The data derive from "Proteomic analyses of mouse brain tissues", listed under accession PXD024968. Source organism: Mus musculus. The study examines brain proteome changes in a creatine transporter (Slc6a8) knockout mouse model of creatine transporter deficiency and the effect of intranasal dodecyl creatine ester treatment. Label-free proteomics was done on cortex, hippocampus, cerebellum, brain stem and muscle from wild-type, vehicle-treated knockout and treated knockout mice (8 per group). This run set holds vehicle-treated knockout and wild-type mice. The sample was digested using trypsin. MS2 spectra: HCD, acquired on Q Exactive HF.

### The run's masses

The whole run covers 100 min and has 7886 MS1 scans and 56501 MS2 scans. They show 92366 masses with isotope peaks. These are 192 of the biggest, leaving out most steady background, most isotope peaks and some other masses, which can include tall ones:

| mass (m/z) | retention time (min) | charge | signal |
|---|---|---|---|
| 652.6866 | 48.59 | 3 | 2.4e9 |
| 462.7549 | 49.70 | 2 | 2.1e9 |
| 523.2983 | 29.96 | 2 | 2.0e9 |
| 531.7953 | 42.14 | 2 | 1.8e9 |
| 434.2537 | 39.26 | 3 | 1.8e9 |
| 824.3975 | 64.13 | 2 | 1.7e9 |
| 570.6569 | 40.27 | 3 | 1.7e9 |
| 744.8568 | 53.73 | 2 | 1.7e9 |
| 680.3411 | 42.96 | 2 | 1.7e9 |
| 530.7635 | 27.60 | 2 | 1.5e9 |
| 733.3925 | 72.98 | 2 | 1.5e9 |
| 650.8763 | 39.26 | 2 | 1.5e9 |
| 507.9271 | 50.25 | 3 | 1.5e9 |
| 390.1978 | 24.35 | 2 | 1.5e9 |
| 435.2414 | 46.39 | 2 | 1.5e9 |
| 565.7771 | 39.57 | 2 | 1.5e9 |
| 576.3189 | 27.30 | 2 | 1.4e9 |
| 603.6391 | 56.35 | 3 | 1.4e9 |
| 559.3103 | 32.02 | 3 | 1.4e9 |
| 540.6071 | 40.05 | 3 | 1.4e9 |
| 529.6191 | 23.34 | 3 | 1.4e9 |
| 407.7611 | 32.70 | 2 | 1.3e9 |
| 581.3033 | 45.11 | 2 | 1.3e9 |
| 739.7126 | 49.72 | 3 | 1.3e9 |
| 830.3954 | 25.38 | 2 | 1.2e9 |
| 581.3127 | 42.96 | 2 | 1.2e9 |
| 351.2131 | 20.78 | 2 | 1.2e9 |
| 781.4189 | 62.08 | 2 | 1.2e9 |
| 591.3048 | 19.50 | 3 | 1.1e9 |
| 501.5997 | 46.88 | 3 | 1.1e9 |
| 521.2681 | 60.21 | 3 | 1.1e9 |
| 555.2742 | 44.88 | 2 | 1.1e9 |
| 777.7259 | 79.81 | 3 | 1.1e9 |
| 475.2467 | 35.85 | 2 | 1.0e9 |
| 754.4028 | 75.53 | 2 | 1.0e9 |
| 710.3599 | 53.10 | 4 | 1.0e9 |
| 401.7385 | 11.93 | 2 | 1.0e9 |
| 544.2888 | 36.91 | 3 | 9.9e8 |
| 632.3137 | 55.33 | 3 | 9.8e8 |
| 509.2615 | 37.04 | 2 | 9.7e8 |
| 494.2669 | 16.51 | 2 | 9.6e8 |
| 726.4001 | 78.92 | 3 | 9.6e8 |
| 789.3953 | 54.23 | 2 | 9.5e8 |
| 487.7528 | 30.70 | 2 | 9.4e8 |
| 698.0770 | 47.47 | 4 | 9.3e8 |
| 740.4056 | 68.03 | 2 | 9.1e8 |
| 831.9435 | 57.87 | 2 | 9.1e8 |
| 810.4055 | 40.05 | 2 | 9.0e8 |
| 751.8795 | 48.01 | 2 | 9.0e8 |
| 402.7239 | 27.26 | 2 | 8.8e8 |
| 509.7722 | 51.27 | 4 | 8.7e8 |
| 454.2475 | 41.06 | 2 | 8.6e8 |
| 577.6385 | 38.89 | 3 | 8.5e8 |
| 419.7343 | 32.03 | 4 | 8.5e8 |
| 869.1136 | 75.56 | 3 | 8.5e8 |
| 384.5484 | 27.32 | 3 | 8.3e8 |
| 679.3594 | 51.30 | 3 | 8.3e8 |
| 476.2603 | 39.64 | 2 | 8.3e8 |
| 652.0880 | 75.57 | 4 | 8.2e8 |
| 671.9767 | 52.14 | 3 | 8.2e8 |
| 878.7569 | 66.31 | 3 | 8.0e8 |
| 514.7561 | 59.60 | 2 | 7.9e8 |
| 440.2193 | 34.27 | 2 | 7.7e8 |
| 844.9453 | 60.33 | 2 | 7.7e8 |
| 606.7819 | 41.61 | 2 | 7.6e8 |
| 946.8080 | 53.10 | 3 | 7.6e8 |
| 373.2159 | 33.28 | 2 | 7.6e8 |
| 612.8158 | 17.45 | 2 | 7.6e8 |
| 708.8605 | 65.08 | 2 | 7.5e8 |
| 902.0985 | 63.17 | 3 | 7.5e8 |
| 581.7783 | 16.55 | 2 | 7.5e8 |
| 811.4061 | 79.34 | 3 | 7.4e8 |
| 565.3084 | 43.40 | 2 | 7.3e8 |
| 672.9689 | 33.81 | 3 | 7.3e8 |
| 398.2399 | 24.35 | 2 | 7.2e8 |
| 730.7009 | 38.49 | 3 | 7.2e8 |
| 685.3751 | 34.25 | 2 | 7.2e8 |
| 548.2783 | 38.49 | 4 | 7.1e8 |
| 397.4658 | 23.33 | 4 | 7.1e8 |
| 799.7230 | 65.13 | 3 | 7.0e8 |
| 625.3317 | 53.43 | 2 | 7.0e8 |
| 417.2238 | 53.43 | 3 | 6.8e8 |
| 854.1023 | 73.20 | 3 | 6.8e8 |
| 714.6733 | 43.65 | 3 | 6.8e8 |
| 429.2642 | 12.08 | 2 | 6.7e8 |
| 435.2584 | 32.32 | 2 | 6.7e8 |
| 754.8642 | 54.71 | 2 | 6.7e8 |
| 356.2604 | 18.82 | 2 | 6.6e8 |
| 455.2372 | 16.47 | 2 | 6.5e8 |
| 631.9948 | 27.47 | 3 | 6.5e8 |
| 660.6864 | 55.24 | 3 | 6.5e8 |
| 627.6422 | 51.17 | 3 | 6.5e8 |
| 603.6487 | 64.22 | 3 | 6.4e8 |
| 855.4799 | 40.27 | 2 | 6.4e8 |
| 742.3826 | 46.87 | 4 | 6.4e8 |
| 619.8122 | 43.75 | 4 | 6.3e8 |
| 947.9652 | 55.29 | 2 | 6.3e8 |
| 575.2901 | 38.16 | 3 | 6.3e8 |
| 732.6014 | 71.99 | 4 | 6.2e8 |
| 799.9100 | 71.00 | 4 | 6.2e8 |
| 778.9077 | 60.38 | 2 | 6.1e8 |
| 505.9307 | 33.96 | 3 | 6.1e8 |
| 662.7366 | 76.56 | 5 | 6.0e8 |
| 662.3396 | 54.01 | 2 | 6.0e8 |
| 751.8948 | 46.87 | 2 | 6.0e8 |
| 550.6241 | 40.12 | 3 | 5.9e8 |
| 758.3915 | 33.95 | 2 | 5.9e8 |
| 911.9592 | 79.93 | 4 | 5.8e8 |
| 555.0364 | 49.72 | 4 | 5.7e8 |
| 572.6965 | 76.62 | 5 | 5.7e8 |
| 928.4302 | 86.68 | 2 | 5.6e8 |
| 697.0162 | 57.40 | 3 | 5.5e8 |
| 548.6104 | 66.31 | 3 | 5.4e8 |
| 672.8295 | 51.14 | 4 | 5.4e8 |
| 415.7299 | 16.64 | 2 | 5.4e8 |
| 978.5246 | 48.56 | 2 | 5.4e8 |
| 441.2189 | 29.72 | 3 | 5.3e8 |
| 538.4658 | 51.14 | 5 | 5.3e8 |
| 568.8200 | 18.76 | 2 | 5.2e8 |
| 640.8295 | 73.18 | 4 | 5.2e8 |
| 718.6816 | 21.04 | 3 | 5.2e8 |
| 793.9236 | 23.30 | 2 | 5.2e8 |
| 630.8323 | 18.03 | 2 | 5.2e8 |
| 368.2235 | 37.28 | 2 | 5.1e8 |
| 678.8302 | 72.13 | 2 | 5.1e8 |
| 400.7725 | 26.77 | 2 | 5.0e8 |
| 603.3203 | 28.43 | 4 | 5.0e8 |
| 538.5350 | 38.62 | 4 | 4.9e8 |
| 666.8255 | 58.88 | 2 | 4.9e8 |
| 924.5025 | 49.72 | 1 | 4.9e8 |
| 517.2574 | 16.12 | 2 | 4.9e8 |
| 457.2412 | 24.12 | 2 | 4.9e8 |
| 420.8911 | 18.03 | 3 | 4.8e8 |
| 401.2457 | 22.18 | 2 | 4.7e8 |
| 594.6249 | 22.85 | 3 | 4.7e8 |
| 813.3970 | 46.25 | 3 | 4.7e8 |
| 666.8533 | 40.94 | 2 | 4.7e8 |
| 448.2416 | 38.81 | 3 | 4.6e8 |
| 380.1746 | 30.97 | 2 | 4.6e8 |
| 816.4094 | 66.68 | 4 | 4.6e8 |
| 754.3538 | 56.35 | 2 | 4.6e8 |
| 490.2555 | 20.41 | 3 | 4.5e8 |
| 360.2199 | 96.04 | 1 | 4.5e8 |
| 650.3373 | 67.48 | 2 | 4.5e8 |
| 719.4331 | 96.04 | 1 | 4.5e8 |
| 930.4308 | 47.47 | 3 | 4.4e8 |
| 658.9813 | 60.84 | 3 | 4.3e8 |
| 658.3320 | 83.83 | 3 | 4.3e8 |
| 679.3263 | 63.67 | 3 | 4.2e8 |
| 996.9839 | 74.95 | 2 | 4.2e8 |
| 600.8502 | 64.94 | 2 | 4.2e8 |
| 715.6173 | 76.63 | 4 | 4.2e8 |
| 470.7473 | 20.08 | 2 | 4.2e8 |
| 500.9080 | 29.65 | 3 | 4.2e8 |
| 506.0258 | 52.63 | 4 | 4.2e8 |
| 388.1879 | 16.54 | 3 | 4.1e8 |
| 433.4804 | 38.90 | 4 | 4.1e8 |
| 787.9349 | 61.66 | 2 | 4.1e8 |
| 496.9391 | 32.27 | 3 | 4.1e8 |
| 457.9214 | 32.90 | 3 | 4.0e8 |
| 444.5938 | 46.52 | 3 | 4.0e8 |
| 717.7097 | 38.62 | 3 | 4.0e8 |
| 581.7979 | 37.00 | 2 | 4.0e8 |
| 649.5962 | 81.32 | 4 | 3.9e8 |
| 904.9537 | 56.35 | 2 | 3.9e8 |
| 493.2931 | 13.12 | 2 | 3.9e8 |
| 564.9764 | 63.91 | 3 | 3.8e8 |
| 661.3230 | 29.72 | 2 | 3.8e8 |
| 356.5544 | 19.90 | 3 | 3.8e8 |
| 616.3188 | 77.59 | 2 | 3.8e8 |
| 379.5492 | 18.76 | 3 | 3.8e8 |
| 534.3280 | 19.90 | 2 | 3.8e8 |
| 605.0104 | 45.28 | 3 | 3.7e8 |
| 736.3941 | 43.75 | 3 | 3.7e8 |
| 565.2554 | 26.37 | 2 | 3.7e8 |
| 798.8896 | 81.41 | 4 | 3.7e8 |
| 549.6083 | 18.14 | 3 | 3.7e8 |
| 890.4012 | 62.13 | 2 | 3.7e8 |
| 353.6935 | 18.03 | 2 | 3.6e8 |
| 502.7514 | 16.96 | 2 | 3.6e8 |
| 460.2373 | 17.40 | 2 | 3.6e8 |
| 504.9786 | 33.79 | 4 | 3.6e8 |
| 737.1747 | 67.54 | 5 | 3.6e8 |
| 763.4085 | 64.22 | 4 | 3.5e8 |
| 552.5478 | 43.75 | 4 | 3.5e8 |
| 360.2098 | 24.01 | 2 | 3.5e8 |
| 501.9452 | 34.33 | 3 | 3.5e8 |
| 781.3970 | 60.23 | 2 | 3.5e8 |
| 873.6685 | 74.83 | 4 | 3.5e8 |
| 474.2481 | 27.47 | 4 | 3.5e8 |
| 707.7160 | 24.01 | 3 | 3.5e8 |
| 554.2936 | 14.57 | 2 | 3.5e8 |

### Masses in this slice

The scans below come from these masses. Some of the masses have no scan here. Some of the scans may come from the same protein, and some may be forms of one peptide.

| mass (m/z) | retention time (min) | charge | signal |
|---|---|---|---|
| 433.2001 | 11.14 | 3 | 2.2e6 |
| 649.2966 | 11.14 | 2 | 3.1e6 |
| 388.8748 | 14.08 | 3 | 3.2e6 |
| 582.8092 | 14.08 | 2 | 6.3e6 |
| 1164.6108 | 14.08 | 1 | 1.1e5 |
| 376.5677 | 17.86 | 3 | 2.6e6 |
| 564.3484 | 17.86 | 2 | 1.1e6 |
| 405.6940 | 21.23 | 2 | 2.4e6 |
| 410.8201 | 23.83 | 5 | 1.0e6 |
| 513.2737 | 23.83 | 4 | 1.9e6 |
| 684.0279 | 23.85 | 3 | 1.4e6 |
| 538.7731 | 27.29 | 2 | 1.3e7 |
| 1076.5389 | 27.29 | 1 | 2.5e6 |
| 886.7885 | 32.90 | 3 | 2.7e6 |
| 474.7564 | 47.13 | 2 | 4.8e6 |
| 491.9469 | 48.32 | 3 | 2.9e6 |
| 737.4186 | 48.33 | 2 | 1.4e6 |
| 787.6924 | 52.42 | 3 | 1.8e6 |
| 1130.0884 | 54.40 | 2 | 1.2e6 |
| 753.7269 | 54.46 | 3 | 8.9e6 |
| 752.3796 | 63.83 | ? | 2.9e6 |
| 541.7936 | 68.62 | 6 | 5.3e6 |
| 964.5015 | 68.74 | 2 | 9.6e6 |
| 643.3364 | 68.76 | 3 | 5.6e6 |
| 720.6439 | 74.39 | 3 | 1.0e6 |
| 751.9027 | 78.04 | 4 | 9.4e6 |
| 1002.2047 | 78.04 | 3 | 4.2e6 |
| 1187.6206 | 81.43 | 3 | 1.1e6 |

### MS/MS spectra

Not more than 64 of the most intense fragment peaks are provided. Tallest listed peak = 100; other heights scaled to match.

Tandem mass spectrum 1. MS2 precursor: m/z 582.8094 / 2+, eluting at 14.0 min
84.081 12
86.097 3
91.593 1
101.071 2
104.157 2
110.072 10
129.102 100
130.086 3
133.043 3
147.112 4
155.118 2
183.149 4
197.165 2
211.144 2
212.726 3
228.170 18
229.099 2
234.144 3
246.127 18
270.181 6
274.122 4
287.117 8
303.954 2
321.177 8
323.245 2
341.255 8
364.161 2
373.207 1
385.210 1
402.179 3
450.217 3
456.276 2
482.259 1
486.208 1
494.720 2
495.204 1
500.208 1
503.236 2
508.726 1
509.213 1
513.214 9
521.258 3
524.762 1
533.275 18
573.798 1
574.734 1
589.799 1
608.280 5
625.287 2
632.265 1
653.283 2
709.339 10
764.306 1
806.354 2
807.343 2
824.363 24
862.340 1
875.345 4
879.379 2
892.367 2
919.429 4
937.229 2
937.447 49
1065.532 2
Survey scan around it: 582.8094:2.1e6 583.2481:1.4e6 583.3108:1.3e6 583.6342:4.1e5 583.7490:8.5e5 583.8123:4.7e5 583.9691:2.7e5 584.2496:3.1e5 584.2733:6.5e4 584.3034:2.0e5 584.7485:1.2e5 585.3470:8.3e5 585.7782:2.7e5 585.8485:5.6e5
Ranked matches:
#1 VKIDTSAESSK: very strong
Annotated peaks: 147.112 is y1 | 234.144 is y2 | 321.177 is y3 | 450.217 is y4 | 521.258 is y5 | 608.280 is y6 | 709.339 is y7 | 824.363 is y8 | 937.447 is y9 | 1065.532 is y10 | 533.275 is y10²⁺ | 228.170 is b2 | 341.255 is b3 | 456.276 is b4 | 129.102 is y1-H2O | 130.086 is y1-NH3 | 806.354 is y8-H2O | 807.343 is y8-NH3 | 919.429 is y9-H2O | 524.762 is y10-NH3²⁺ | 211.144 is b2-NH3 | 323.245 is b3-H2O | 573.798 is prec-H2O²⁺ | 84.081 is K-NH3 immonium | 86.097 is L/I immonium
Probable second peptide in the scan: C[+57.0215]LQNHPEHM [z=2] - 274.122 is b2 | 287.117 is y2 | 402.179 is b3 | 513.214 is y4 | 653.283 is b5 | 879.379 is b7 | 892.367 is y7

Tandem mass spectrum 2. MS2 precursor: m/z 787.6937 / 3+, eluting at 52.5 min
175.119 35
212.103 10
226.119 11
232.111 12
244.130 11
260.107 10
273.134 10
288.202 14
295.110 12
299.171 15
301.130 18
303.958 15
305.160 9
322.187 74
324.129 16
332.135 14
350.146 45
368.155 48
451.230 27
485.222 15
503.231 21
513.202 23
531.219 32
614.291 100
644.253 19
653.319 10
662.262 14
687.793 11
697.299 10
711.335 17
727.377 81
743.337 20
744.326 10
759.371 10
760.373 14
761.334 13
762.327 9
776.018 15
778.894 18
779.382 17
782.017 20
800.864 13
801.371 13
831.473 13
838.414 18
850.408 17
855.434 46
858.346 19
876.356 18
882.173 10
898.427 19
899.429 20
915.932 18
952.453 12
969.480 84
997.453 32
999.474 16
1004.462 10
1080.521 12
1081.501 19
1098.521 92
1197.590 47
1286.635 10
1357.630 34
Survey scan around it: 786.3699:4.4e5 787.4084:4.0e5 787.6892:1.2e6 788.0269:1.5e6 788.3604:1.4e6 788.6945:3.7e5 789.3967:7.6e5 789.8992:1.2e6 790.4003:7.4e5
Ranked matches:
#1 ETHYMVDKC[+57.0215]VENQIYEFR: very strong
Annotated peaks: 175.119 is y1 | 322.187 is y2 | 451.230 is y3 | 226.119 is y3²⁺ | 614.291 is y4 | 727.377 is y5 | 855.434 is y6 | 969.480 is y7 | 1098.521 is y8 | 1197.590 is y9 | 1357.630 is y10 | 800.864 is y12²⁺ | 850.408 is y13²⁺ | 915.932 is y14²⁺ | 997.453 is y15²⁺ | 368.155 is b3 | 531.219 is b4 | 662.262 is b5 | 761.334 is b6 | 876.356 is b7 | 1004.462 is b8 | 305.160 is y2-NH3 | 838.414 is y6-NH3 | 952.453 is y7-NH3 | 1080.521 is y8-H2O | 1081.501 is y8-NH3 | 350.146 is b3-H2O | 513.202 is b4-H2O | 644.253 is b5-H2O | 858.346 is b7-H2O | 687.793 is b11-H2O²⁺ | 782.017 is prec-NH3³⁺ | 232.111 is internal C[+57.0215]V-CO | 244.130 is internal DK | 260.107 is internal C[+57.0215]V | 273.134 is internal HY-CO | 295.110 is internal YM | 301.130 is internal HY | 503.231 is internal VDKC[+57.0215] | 801.371 is y12²⁺+i

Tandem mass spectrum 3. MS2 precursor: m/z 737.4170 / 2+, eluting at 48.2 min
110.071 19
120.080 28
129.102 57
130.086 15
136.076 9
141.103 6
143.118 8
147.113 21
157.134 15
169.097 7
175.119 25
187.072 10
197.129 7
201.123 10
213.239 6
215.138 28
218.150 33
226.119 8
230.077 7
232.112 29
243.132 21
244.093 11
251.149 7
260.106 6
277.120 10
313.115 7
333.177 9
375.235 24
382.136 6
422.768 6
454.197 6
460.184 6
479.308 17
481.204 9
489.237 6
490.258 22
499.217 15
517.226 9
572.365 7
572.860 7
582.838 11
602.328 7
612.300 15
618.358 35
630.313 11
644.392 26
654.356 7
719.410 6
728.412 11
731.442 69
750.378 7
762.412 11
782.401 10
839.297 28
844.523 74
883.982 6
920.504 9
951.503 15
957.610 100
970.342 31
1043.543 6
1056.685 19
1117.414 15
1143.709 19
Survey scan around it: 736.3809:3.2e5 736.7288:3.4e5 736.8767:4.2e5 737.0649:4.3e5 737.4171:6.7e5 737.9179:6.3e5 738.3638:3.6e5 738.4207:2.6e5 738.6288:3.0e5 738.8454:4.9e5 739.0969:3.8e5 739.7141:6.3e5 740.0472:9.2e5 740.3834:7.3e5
Ranked matches:
#1 ADGSSVLIIKDVTR: very strong
Annotated peaks: 175.119 is y1 | 375.235 is y3 | 490.258 is y4 | 618.358 is y5 | 731.442 is y6 | 844.523 is y7 | 422.768 is y7²⁺ | 957.610 is y8 | 479.308 is y8²⁺ | 1056.685 is y9 | 1143.709 is y10 | 572.365 is y10²⁺ | 644.392 is y12²⁺ | 187.072 is b2 | 244.093 is b3 | 517.226 is b6 | 630.313 is b7 | 313.115 is b4-H2O | 499.217 is b6-H2O | 612.300 is b7-H2O | 728.412 is prec-H2O²⁺ | 201.123 is internal VT

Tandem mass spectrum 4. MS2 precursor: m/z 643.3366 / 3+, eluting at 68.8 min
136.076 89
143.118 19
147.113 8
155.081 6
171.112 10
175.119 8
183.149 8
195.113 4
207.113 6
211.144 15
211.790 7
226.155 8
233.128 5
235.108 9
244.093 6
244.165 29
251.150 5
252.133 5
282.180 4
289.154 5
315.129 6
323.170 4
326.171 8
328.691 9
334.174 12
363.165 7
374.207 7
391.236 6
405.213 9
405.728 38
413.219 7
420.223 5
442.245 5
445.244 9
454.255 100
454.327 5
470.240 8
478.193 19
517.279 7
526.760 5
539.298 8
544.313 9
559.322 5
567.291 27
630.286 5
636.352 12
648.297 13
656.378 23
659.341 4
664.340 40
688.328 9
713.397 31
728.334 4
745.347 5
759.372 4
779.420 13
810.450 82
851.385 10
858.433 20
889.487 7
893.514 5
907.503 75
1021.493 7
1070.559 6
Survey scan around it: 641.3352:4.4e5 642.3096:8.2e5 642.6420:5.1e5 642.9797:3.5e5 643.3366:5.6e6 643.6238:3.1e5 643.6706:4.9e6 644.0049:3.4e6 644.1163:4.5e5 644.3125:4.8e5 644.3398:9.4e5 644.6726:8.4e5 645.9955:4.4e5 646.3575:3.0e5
Ranked matches:
#1 AVYAQDPLYPPGPPAFPK: very strong
Annotated peaks: 147.113 is y1 | 244.165 is y2 | 391.236 is y3 | 559.322 is y5 | 656.378 is y6 | 328.691 is y6²⁺ | 713.397 is y7 | 810.450 is y8 | 405.728 is y8²⁺ | 907.503 is y9 | 454.255 is y9²⁺ | 1070.559 is y10 | 171.112 is b2 | 334.174 is b3 | 405.213 is b4 | 648.297 is b6 | 745.347 is b7 | 858.433 is b8 | 1021.493 is b9 | 226.155 is y2-H2O | 374.207 is y3-NH3 | 445.244 is y4-NH3 | 630.286 is b6-H2O | 143.118 is a2 | 155.081 is internal PG | 183.149 is internal PL-CO | 195.113 is internal PP | 207.113 is internal YA-CO | 211.144 is internal PL | 235.108 is internal YA | 244.093 is internal QD | 252.133 is internal PPG | 315.129 is internal AQD | 323.170 is internal GPPA | 326.171 is internal DPL | 363.165 is internal YAQ | 413.219 is internal PPAF | 420.223 is internal PGPPA | 478.193 is internal YAQD | 517.279 is internal PPGPPA | 567.291 is internal PGPPAF | 136.076 is Y immonium

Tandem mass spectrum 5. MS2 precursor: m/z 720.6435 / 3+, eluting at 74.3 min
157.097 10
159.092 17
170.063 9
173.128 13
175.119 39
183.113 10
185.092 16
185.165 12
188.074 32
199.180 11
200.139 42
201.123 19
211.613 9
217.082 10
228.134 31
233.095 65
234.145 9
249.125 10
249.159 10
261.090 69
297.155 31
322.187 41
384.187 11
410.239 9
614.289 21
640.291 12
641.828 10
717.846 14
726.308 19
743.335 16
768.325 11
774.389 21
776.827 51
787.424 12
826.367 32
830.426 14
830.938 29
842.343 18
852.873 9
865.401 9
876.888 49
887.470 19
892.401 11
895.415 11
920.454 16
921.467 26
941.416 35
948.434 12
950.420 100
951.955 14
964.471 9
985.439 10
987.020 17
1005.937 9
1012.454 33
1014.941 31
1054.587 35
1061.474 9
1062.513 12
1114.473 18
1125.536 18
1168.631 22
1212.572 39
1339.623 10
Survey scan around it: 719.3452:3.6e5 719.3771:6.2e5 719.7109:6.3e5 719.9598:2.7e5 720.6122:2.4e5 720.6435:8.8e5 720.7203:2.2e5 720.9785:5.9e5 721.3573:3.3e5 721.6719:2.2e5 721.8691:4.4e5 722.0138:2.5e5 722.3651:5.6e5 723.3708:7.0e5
Ranked matches:
#1 MEFTVTSLDENQEYEFR plus a sodium ion in place of a proton (+21.982 Da), site not determined: strong
Annotated peaks: 175.119 is y1 | 322.187 is y2 | 614.289 is y4 | 743.335 is y5 | 985.439 is y7 | 1114.473 is y8 | 726.308 is y11²⁺ | 776.827 is y12²⁺ | 826.367 is y13²⁺ | 876.888 is y14²⁺ | 950.420 is y15²⁺ | 1014.941 is y16²⁺ | 261.090 is b2 | 941.416 is y15-H2O²⁺ | 1005.937 is y16-H2O²⁺ | 233.095 is a2 | 173.128 is internal TV-CO | 183.113 is internal TV-H2O | 201.123 is internal TV | 249.125 is internal FT

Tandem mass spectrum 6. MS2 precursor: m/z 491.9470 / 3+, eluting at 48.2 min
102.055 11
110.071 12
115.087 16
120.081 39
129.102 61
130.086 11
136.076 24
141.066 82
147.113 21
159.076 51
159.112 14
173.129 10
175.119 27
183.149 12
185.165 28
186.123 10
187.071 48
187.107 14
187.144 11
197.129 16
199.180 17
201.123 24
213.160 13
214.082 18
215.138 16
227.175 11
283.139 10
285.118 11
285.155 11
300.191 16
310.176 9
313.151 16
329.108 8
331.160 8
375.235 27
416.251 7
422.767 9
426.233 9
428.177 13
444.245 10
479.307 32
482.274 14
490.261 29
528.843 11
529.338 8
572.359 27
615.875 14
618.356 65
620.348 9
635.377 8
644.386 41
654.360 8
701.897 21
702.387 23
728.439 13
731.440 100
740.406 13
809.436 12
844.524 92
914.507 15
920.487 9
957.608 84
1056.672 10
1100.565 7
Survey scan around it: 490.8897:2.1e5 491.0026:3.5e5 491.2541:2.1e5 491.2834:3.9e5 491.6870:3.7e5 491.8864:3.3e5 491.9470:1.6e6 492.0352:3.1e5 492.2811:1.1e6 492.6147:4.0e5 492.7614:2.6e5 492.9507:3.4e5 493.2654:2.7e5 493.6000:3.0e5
The same neutral mass as scan 3, in a different charge state and at about the same time. The peaks in common include that scan's y6, y7, y7²⁺, y8, y8²⁺, y9, y10²⁺ and y12²⁺.
Ranked matches:
#1 ADGSSVLIIKDVTR: very strong
Annotated peaks: 175.119 is y1 | 375.235 is y3 | 490.261 is y4 | 618.356 is y5 | 731.440 is y6 | 844.524 is y7 | 422.767 is y7²⁺ | 957.608 is y8 | 479.307 is y8²⁺ | 1056.672 is y9 | 528.843 is y9²⁺ | 572.359 is y10²⁺ | 615.875 is y11²⁺ | 644.386 is y12²⁺ | 701.897 is y13²⁺ | 187.071 is b2 | 635.377 is y12-H2O²⁺ | 159.076 is a2 | 159.112 is internal SV-CO | 173.129 is internal VT-CO | 185.165 is internal VL-CO | 187.107 is internal SV | 199.180 is internal LI-CO | 201.123 is internal VT | 213.160 is internal VL | 227.175 is internal LI | 300.191 is internal SVL | 331.160 is internal GSSV | 444.245 is internal KDVT

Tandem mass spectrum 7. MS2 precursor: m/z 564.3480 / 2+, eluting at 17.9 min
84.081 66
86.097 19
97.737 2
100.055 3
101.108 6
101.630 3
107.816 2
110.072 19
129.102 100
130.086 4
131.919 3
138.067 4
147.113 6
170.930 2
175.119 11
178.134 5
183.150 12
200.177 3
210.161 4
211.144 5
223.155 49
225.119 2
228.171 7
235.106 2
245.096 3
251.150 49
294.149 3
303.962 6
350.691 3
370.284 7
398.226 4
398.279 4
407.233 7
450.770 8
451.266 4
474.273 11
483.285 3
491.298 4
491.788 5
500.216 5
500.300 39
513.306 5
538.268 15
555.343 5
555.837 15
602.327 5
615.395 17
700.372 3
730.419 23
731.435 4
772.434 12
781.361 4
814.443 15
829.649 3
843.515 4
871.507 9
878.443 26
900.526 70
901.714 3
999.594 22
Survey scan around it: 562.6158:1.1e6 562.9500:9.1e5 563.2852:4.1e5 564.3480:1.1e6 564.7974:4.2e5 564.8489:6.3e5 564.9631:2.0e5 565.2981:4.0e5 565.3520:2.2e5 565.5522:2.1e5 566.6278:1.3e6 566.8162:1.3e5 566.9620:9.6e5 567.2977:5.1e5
Ranked matches:
#1 KVGIDNVVRK: very strong
Annotated peaks: 147.113 is y1 | 615.395 is y5 | 730.419 is y6 | 843.515 is y7 | 900.526 is y8 | 450.770 is y8²⁺ | 999.594 is y9 | 500.300 is y9²⁺ | 228.171 is b2 | 398.279 is b4 | 513.306 is b5 | 491.298 is b9²⁺ | 129.102 is y1-H2O | 130.086 is y1-NH3 | 491.788 is y9-NH3²⁺ | 210.161 is b2-H2O | 211.144 is b2-NH3 | 101.108 is a1 | 200.177 is a2 | 370.284 is a4 | 555.343 is prec-H2O²⁺ | 555.837 is prec-NH3²⁺ | 84.081 is K-NH3 immonium | 86.097 is L/I immonium

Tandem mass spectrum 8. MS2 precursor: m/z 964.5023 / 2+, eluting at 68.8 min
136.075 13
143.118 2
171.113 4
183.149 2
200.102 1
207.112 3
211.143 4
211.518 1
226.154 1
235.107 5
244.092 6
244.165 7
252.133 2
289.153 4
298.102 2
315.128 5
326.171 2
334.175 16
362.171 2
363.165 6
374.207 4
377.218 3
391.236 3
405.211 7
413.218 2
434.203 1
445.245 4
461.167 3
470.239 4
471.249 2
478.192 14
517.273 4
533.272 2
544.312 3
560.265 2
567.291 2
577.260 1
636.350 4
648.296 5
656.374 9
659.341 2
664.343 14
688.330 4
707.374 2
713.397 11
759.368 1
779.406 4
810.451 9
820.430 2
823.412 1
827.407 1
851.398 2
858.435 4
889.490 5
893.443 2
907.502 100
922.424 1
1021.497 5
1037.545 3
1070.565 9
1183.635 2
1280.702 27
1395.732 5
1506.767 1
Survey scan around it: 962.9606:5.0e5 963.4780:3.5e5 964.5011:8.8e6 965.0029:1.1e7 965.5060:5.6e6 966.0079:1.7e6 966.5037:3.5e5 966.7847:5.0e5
The same neutral mass as scan 4, at another charge and at about the same time. Shared peaks include scan 4's b9, y2, y3, y6, y7, y8, y9 and y10.
Ranked matches:
#1 AVYAQDPLYPPGPPAFPK: very strong
Annotated peaks: 244.165 is y2 | 391.236 is y3 | 656.374 is y6 | 713.397 is y7 | 810.451 is y8 | 907.502 is y9 | 1070.565 is y10 | 1280.702 is y12 | 1395.732 is y13 | 171.113 is b2 | 334.175 is b3 | 405.211 is b4 | 533.272 is b5 | 648.296 is b6 | 858.435 is b8 | 1021.497 is b9 | 226.154 is y2-H2O | 374.207 is y3-NH3 | 445.245 is y4-NH3 | 1506.767 is y14-NH3 | 143.118 is a2 | 377.218 is a4 | 183.149 is internal PL-CO | 200.102 is internal AQ | 207.112 is internal YA-CO | 211.143 is internal PL | 235.107 is internal YA | 244.092 is internal QD | 252.133 is internal PPG | 315.128 is internal AQD | 326.171 is internal DPL | 363.165 is internal YAQ | 413.218 is internal PPAF | 478.192 is internal YAQD | 517.273 is internal PPGPPA | 567.291 is internal PGPPAF | 136.075 is Y immonium

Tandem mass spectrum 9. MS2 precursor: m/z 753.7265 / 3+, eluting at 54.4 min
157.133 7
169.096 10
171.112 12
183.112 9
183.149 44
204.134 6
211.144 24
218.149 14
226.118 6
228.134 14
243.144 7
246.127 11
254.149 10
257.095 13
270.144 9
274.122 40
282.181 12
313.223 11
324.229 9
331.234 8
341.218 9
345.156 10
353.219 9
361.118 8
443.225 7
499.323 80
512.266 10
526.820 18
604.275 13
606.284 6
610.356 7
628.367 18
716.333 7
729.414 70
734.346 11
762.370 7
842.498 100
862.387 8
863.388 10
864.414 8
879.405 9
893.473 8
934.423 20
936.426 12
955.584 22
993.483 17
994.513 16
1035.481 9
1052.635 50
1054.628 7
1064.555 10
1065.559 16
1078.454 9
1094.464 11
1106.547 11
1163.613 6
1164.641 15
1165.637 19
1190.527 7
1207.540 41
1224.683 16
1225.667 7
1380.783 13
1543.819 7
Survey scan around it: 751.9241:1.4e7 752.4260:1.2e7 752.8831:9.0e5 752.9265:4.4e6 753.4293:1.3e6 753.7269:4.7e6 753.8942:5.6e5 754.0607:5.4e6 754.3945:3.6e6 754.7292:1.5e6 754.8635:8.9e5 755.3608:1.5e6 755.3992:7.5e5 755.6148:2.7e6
Ranked matches:
#1 IC[+57.0215]AENKYGVGDPILTEPAIAK: very strong
Annotated peaks: 218.149 is y2 | 331.234 is y3 | 499.323 is y5 | 628.367 is y6 | 729.414 is y7 | 842.498 is y8 | 955.584 is y9 | 1052.635 is y10 | 526.820 is y10²⁺ | 1224.683 is y12 | 1380.783 is y14 | 1543.819 is y15 | 274.122 is b2 | 345.156 is b3 | 716.333 is b6 | 879.405 is b7 | 936.426 is b8 | 1035.481 is b9 | 1207.540 is b11 | 604.275 is b11²⁺ | 313.223 is y3-H2O | 610.356 is y6-H2O | 862.387 is b7-NH3 | 1190.527 is b11-NH3 | 246.127 is a2 | 169.096 is internal PA | 183.149 is internal PI-CO | 211.144 is internal PI | 243.144 is internal NK | 282.181 is internal PAI | 324.229 is internal PIL | 353.219 is internal PAIA | 361.118 is internal C[+57.0215]AE | 443.225 is internal AENK

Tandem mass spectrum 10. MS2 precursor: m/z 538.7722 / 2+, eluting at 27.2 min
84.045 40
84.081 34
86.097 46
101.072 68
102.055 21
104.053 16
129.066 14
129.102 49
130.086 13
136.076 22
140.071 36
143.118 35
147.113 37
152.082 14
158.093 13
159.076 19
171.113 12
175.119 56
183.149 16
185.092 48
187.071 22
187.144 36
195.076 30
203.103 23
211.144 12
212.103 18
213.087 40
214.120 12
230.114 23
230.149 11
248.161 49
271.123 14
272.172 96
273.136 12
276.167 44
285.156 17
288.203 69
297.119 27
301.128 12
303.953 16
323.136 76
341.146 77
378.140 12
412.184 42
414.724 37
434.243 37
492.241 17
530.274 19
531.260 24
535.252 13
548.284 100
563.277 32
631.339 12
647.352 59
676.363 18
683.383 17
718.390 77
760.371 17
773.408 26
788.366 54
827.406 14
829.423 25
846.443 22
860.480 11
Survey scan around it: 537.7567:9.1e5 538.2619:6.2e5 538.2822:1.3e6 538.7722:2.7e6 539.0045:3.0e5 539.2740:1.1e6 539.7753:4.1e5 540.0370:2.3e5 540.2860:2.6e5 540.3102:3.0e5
Ranked matches:
#1 ETQAVNWTK: very strong
Annotated peaks: 147.113 is y1 | 248.161 is y2 | 434.243 is y3 | 548.284 is y4 | 647.352 is y5 | 718.390 is y6 | 846.443 is y7 | 129.102 is y1-H2O | 130.086 is y1-NH3 | 230.149 is y2-H2O | 530.274 is y4-H2O | 531.260 is y4-NH3 | 829.423 is y7-NH3 | 414.724 is y7-H2O²⁺ | 213.087 is b2-H2O | 341.146 is b3-H2O | 412.184 is b4-H2O | 102.055 is a1 | 203.103 is a2 | 285.156 is internal AVN | 84.045 is E-H2O immonium | 84.081 is K-NH3 immonium | 101.072 is Q immonium

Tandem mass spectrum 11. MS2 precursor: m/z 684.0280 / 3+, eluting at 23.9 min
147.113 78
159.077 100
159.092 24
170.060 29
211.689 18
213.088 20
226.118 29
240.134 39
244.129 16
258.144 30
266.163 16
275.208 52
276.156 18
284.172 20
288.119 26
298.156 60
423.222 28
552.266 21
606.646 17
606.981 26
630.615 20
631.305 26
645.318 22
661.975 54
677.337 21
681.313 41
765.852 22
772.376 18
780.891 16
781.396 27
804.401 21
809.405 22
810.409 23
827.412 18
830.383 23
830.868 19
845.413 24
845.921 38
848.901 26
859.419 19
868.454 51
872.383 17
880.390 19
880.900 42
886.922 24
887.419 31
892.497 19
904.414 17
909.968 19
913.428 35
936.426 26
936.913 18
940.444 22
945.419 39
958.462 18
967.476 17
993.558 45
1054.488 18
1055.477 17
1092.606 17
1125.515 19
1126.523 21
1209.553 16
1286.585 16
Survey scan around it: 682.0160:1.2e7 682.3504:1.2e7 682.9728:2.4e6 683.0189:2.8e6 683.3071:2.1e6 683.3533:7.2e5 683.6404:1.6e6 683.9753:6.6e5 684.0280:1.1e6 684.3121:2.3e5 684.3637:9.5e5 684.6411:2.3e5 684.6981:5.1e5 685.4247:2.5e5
Ranked matches:
#1 WKKGDDEVVTSSHLAIHK: strong
Annotated peaks: 147.113 is y1 | 284.172 is y2 | 892.497 is y8 | 993.558 is y9 | 1092.606 is y10 | 804.401 is y15²⁺ | 868.454 is y16²⁺ | 958.462 is b8 | 827.412 is b15²⁺ | 266.163 is y2-H2O | 298.156 is b2-NH3 | 940.444 is b8-H2O | 159.092 is W immonium
Probable second peptide in the scan: SAETEKEM[+15.9949]ANMKEEFEK [z=3] - 159.077 is b2 | 276.156 is y2 | 288.119 is b3 | 423.222 is y3 | 552.266 is y4 | 681.313 is y5 | 809.405 is y6 | 1054.488 is y8

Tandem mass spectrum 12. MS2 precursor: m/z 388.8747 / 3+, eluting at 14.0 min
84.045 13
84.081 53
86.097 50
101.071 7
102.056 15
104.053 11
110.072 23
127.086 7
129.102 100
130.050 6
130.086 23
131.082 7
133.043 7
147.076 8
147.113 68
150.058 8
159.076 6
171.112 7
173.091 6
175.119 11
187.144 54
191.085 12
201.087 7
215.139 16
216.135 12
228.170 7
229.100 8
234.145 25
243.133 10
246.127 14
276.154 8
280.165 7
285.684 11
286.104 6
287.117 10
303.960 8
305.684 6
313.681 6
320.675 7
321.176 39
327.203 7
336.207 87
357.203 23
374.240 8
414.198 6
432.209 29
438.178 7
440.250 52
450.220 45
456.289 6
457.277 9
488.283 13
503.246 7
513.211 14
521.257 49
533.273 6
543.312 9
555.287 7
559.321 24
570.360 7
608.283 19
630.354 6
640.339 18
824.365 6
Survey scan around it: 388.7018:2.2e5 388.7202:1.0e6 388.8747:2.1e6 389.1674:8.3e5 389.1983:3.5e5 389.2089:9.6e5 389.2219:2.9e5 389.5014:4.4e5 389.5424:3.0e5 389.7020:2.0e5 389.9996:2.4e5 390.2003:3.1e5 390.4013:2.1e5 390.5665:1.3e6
Same neutral mass as scan 1, in a different charge state and at about the same time. Recurring here: scan 1's y1, y2, y3, y4, y5, y6, y8 and y10²⁺.
Ranked matches:
#1 VKIDTSAESSK: very strong
Annotated peaks: 147.113 is y1 | 234.145 is y2 | 321.176 is y3 | 450.220 is y4 | 521.257 is y5 | 608.283 is y6 | 824.365 is y8 | 533.273 is y10²⁺ | 228.170 is b2 | 129.102 is y1-H2O | 130.086 is y1-NH3 | 216.135 is y2-H2O | 432.209 is y4-H2O | 503.246 is y5-H2O | 313.681 is b6-H2O²⁺ | 84.045 is E-H2O immonium | 84.081 is K-NH3 immonium | 86.097 is L/I immonium | 102.056 is E immonium

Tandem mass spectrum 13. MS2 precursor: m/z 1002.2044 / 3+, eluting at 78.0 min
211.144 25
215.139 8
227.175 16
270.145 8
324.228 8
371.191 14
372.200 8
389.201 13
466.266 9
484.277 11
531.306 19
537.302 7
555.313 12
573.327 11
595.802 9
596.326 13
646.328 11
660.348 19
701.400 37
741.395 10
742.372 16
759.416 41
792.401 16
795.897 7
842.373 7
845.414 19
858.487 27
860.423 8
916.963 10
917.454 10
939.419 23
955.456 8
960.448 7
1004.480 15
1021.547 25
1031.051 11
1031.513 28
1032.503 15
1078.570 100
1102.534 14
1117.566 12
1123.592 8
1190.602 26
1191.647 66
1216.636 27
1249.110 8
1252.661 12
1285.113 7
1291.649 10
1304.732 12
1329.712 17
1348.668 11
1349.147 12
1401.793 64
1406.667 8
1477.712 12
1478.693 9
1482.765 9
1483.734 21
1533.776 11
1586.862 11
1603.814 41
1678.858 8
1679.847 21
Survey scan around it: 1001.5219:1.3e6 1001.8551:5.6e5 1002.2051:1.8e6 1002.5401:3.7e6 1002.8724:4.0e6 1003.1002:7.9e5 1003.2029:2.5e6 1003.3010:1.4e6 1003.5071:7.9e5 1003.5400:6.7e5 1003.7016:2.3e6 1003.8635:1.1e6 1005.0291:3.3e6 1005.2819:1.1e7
Ranked matches:
#1 SSITLAWGKPVYDGGAPIIGYVVEMRPK: very strong
Annotated peaks: 531.306 is y4 | 660.348 is y5 | 858.487 is y7 | 1021.547 is y8 | 1078.570 is y9 | 1191.647 is y10 | 596.326 is y10²⁺ | 1304.732 is y11 | 1401.793 is y12 | 701.400 is y12²⁺ | 1586.862 is y15 | 1031.051 is y19²⁺ | 1216.636 is y22²⁺ | 389.201 is b4 | 573.327 is b6 | 759.416 is b7 | 1603.814 is b16 | 1123.592 is b22²⁺ | 270.145 is b3-H2O | 371.191 is b4-H2O | 484.277 is b5-H2O | 555.313 is b6-H2O | 741.395 is b7-H2O | 211.144 is internal PI | 215.139 is internal IT | 227.175 is internal II | 324.228 is internal PII | 372.200 is internal WGK

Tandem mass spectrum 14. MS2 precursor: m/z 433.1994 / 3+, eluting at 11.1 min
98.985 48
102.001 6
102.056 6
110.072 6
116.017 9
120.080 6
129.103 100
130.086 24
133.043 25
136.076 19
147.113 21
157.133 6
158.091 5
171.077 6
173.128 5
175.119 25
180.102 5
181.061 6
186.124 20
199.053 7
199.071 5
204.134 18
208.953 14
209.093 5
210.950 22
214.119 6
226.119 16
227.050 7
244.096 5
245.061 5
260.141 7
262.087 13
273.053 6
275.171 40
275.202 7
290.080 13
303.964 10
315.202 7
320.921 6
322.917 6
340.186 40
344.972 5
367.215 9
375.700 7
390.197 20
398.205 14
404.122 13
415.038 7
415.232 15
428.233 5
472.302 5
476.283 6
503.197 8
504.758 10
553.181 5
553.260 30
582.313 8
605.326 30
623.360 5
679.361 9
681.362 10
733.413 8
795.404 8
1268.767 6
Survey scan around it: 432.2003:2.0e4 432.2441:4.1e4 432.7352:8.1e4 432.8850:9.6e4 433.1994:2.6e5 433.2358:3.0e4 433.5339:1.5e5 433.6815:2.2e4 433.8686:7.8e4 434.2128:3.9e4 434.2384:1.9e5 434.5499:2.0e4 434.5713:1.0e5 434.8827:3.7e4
Ranked matches:
#1 C[+57.0215]ENVNKYDAGK: very strong
Annotated peaks: 147.113 is y1 | 204.134 is y2 | 275.171 is y3 | 390.197 is y4 | 553.260 is y5 | 681.362 is y6 | 795.404 is y7 | 398.205 is y7²⁺ | 504.758 is y9²⁺ | 290.080 is b2 | 404.122 is b3 | 503.197 is b4 | 129.103 is y1-H2O | 130.086 is y1-NH3 | 186.124 is y2-H2O | 133.043 is a1 | 262.087 is a2 | 102.056 is E immonium | 136.076 is Y immonium

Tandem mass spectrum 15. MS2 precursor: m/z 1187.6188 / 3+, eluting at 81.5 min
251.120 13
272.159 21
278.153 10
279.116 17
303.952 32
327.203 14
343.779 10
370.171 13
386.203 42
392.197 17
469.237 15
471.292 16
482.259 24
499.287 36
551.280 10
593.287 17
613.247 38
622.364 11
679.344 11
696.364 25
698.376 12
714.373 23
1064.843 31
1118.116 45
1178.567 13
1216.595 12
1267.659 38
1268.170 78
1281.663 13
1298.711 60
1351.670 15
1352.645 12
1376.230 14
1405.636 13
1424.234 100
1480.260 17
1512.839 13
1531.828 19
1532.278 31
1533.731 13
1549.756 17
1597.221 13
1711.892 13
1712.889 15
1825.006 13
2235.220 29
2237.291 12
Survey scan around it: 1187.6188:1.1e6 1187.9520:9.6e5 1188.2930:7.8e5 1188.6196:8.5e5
Ranked matches:
#1 TAVNISQPSEPSDPVTILAENVPPRIELSVEMK: strong
Annotated peaks: 278.153 is y2 | 593.287 is y5 | 1298.711 is y11 | 1711.892 is y15 | 1825.006 is y16 | 2235.220 is y20 | 1118.116 is y20²⁺ | 1267.659 is y23²⁺ | 1424.234 is y26²⁺ | 272.159 is b3 | 386.203 is b4 | 499.287 is b5 | 714.373 is b7 | 1281.663 is y11-NH3 | 482.259 is b5-NH3 | 696.364 is b7-H2O | 1405.636 is b14-H2O | 471.292 is a5 | 1268.170 is y23²⁺+i | 1712.889 is y15+i

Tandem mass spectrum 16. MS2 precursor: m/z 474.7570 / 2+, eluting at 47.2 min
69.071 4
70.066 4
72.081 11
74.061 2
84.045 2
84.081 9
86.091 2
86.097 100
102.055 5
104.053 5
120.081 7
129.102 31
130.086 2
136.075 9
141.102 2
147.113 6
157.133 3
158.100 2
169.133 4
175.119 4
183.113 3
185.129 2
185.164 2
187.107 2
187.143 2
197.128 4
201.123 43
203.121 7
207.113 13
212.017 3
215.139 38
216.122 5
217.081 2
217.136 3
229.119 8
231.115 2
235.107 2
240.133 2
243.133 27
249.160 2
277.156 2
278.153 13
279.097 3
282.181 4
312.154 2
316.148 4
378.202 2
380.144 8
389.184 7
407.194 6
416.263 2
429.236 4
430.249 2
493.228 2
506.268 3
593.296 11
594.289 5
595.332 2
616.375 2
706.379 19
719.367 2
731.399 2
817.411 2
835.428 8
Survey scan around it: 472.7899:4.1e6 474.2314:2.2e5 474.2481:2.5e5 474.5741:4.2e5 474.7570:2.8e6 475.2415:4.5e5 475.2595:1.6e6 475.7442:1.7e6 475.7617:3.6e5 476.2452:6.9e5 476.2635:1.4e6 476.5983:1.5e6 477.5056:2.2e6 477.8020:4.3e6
Ranked matches:
#1 IELSVEMK: very strong
Annotated peaks: 147.113 is y1 | 278.153 is y2 | 407.194 is y3 | 506.268 is y4 | 593.296 is y5 | 706.379 is y6 | 835.428 is y7 | 243.133 is b2 | 129.102 is y1-H2O | 130.086 is y1-NH3 | 389.184 is y3-H2O | 817.411 is y7-H2O | 215.139 is a2 | 183.113 is internal LS-H2O | 187.107 is internal SV | 201.123 is internal LS | 229.119 is internal VE | 316.148 is internal SVE | 429.236 is internal ELSV | 72.081 is V immonium | 84.045 is E-H2O immonium | 84.081 is K-NH3 immonium | 86.097 is L/I immonium | 102.055 is E immonium | 104.053 is M immonium

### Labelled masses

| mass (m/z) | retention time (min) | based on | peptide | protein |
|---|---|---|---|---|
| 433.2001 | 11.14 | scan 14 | C[+57.0215]ENVNKYDAGK | Ttn |
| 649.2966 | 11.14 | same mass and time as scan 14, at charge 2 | C[+57.0215]ENVNKYDAGK | Ttn |
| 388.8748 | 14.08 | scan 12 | VKIDTSAESSK | Ttn |
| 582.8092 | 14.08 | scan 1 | VKIDTSAESSK | Ttn |
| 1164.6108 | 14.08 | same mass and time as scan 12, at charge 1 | VKIDTSAESSK | Ttn |
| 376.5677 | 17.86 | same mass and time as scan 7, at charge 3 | KVGIDNVVRK | Ttn |
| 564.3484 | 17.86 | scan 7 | KVGIDNVVRK | Ttn |
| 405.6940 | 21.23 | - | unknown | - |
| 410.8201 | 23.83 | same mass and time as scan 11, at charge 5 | WKKGDDEVVTSSHLAIHK | Ttn |
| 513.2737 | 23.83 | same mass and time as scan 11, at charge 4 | WKKGDDEVVTSSHLAIHK | Ttn |
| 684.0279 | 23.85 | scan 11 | WKKGDDEVVTSSHLAIHK | Ttn |
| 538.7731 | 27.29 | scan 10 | ETQAVNWTK | Ttn |
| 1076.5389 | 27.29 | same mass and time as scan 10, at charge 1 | ETQAVNWTK | Ttn |
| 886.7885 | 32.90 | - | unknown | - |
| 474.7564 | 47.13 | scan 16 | IELSVEMK | Ttn |
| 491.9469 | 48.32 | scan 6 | ADGSSVLIIKDVTR | Ttn |
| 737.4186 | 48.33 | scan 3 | ADGSSVLIIKDVTR | Ttn |
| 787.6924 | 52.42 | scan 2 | ETHYMVDKC[+57.0215]VENQIYEFR | Ttn |
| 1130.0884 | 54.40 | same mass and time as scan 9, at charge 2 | IC[+57.0215]AENKYGVGDPILTEPAIAK | Ttn |
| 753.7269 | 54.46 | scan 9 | IC[+57.0215]AENKYGVGDPILTEPAIAK | Ttn |
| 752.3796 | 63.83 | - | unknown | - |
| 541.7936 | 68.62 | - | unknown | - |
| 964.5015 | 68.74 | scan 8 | AVYAQDPLYPPGPPAFPK | Ttn |
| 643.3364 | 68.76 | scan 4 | AVYAQDPLYPPGPPAFPK | Ttn |
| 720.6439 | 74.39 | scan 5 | MEFTVTSLDENQEYEFR, carrying a sodium ion in place of a proton (+21.982 Da) at an undetermined site | Ttn |
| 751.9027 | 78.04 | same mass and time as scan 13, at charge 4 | SSITLAWGKPVYDGGAPIIGYVVEMRPK | Ttn |
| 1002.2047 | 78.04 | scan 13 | SSITLAWGKPVYDGGAPIIGYVVEMRPK | Ttn |
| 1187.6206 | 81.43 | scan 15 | TAVNISQPSEPSDPVTILAENVPPRIELSVEMK | Ttn |

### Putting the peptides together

- Scans 1, 2, 3, 4, 5, 6, 7, 8, 9, 10, 11, 12, 13, 14, 15 and 16: 13 peptides of Titin (Ttn, A2ASS6). These scans cover residues 19946-19963, 20039-20049, 20300-20327, 20349-20365, 20431-20440, 20721-20752, 21059-21091, 21251-21271, 21317-21325, 21368-21385 and 21542-21552 of its 35213 residues.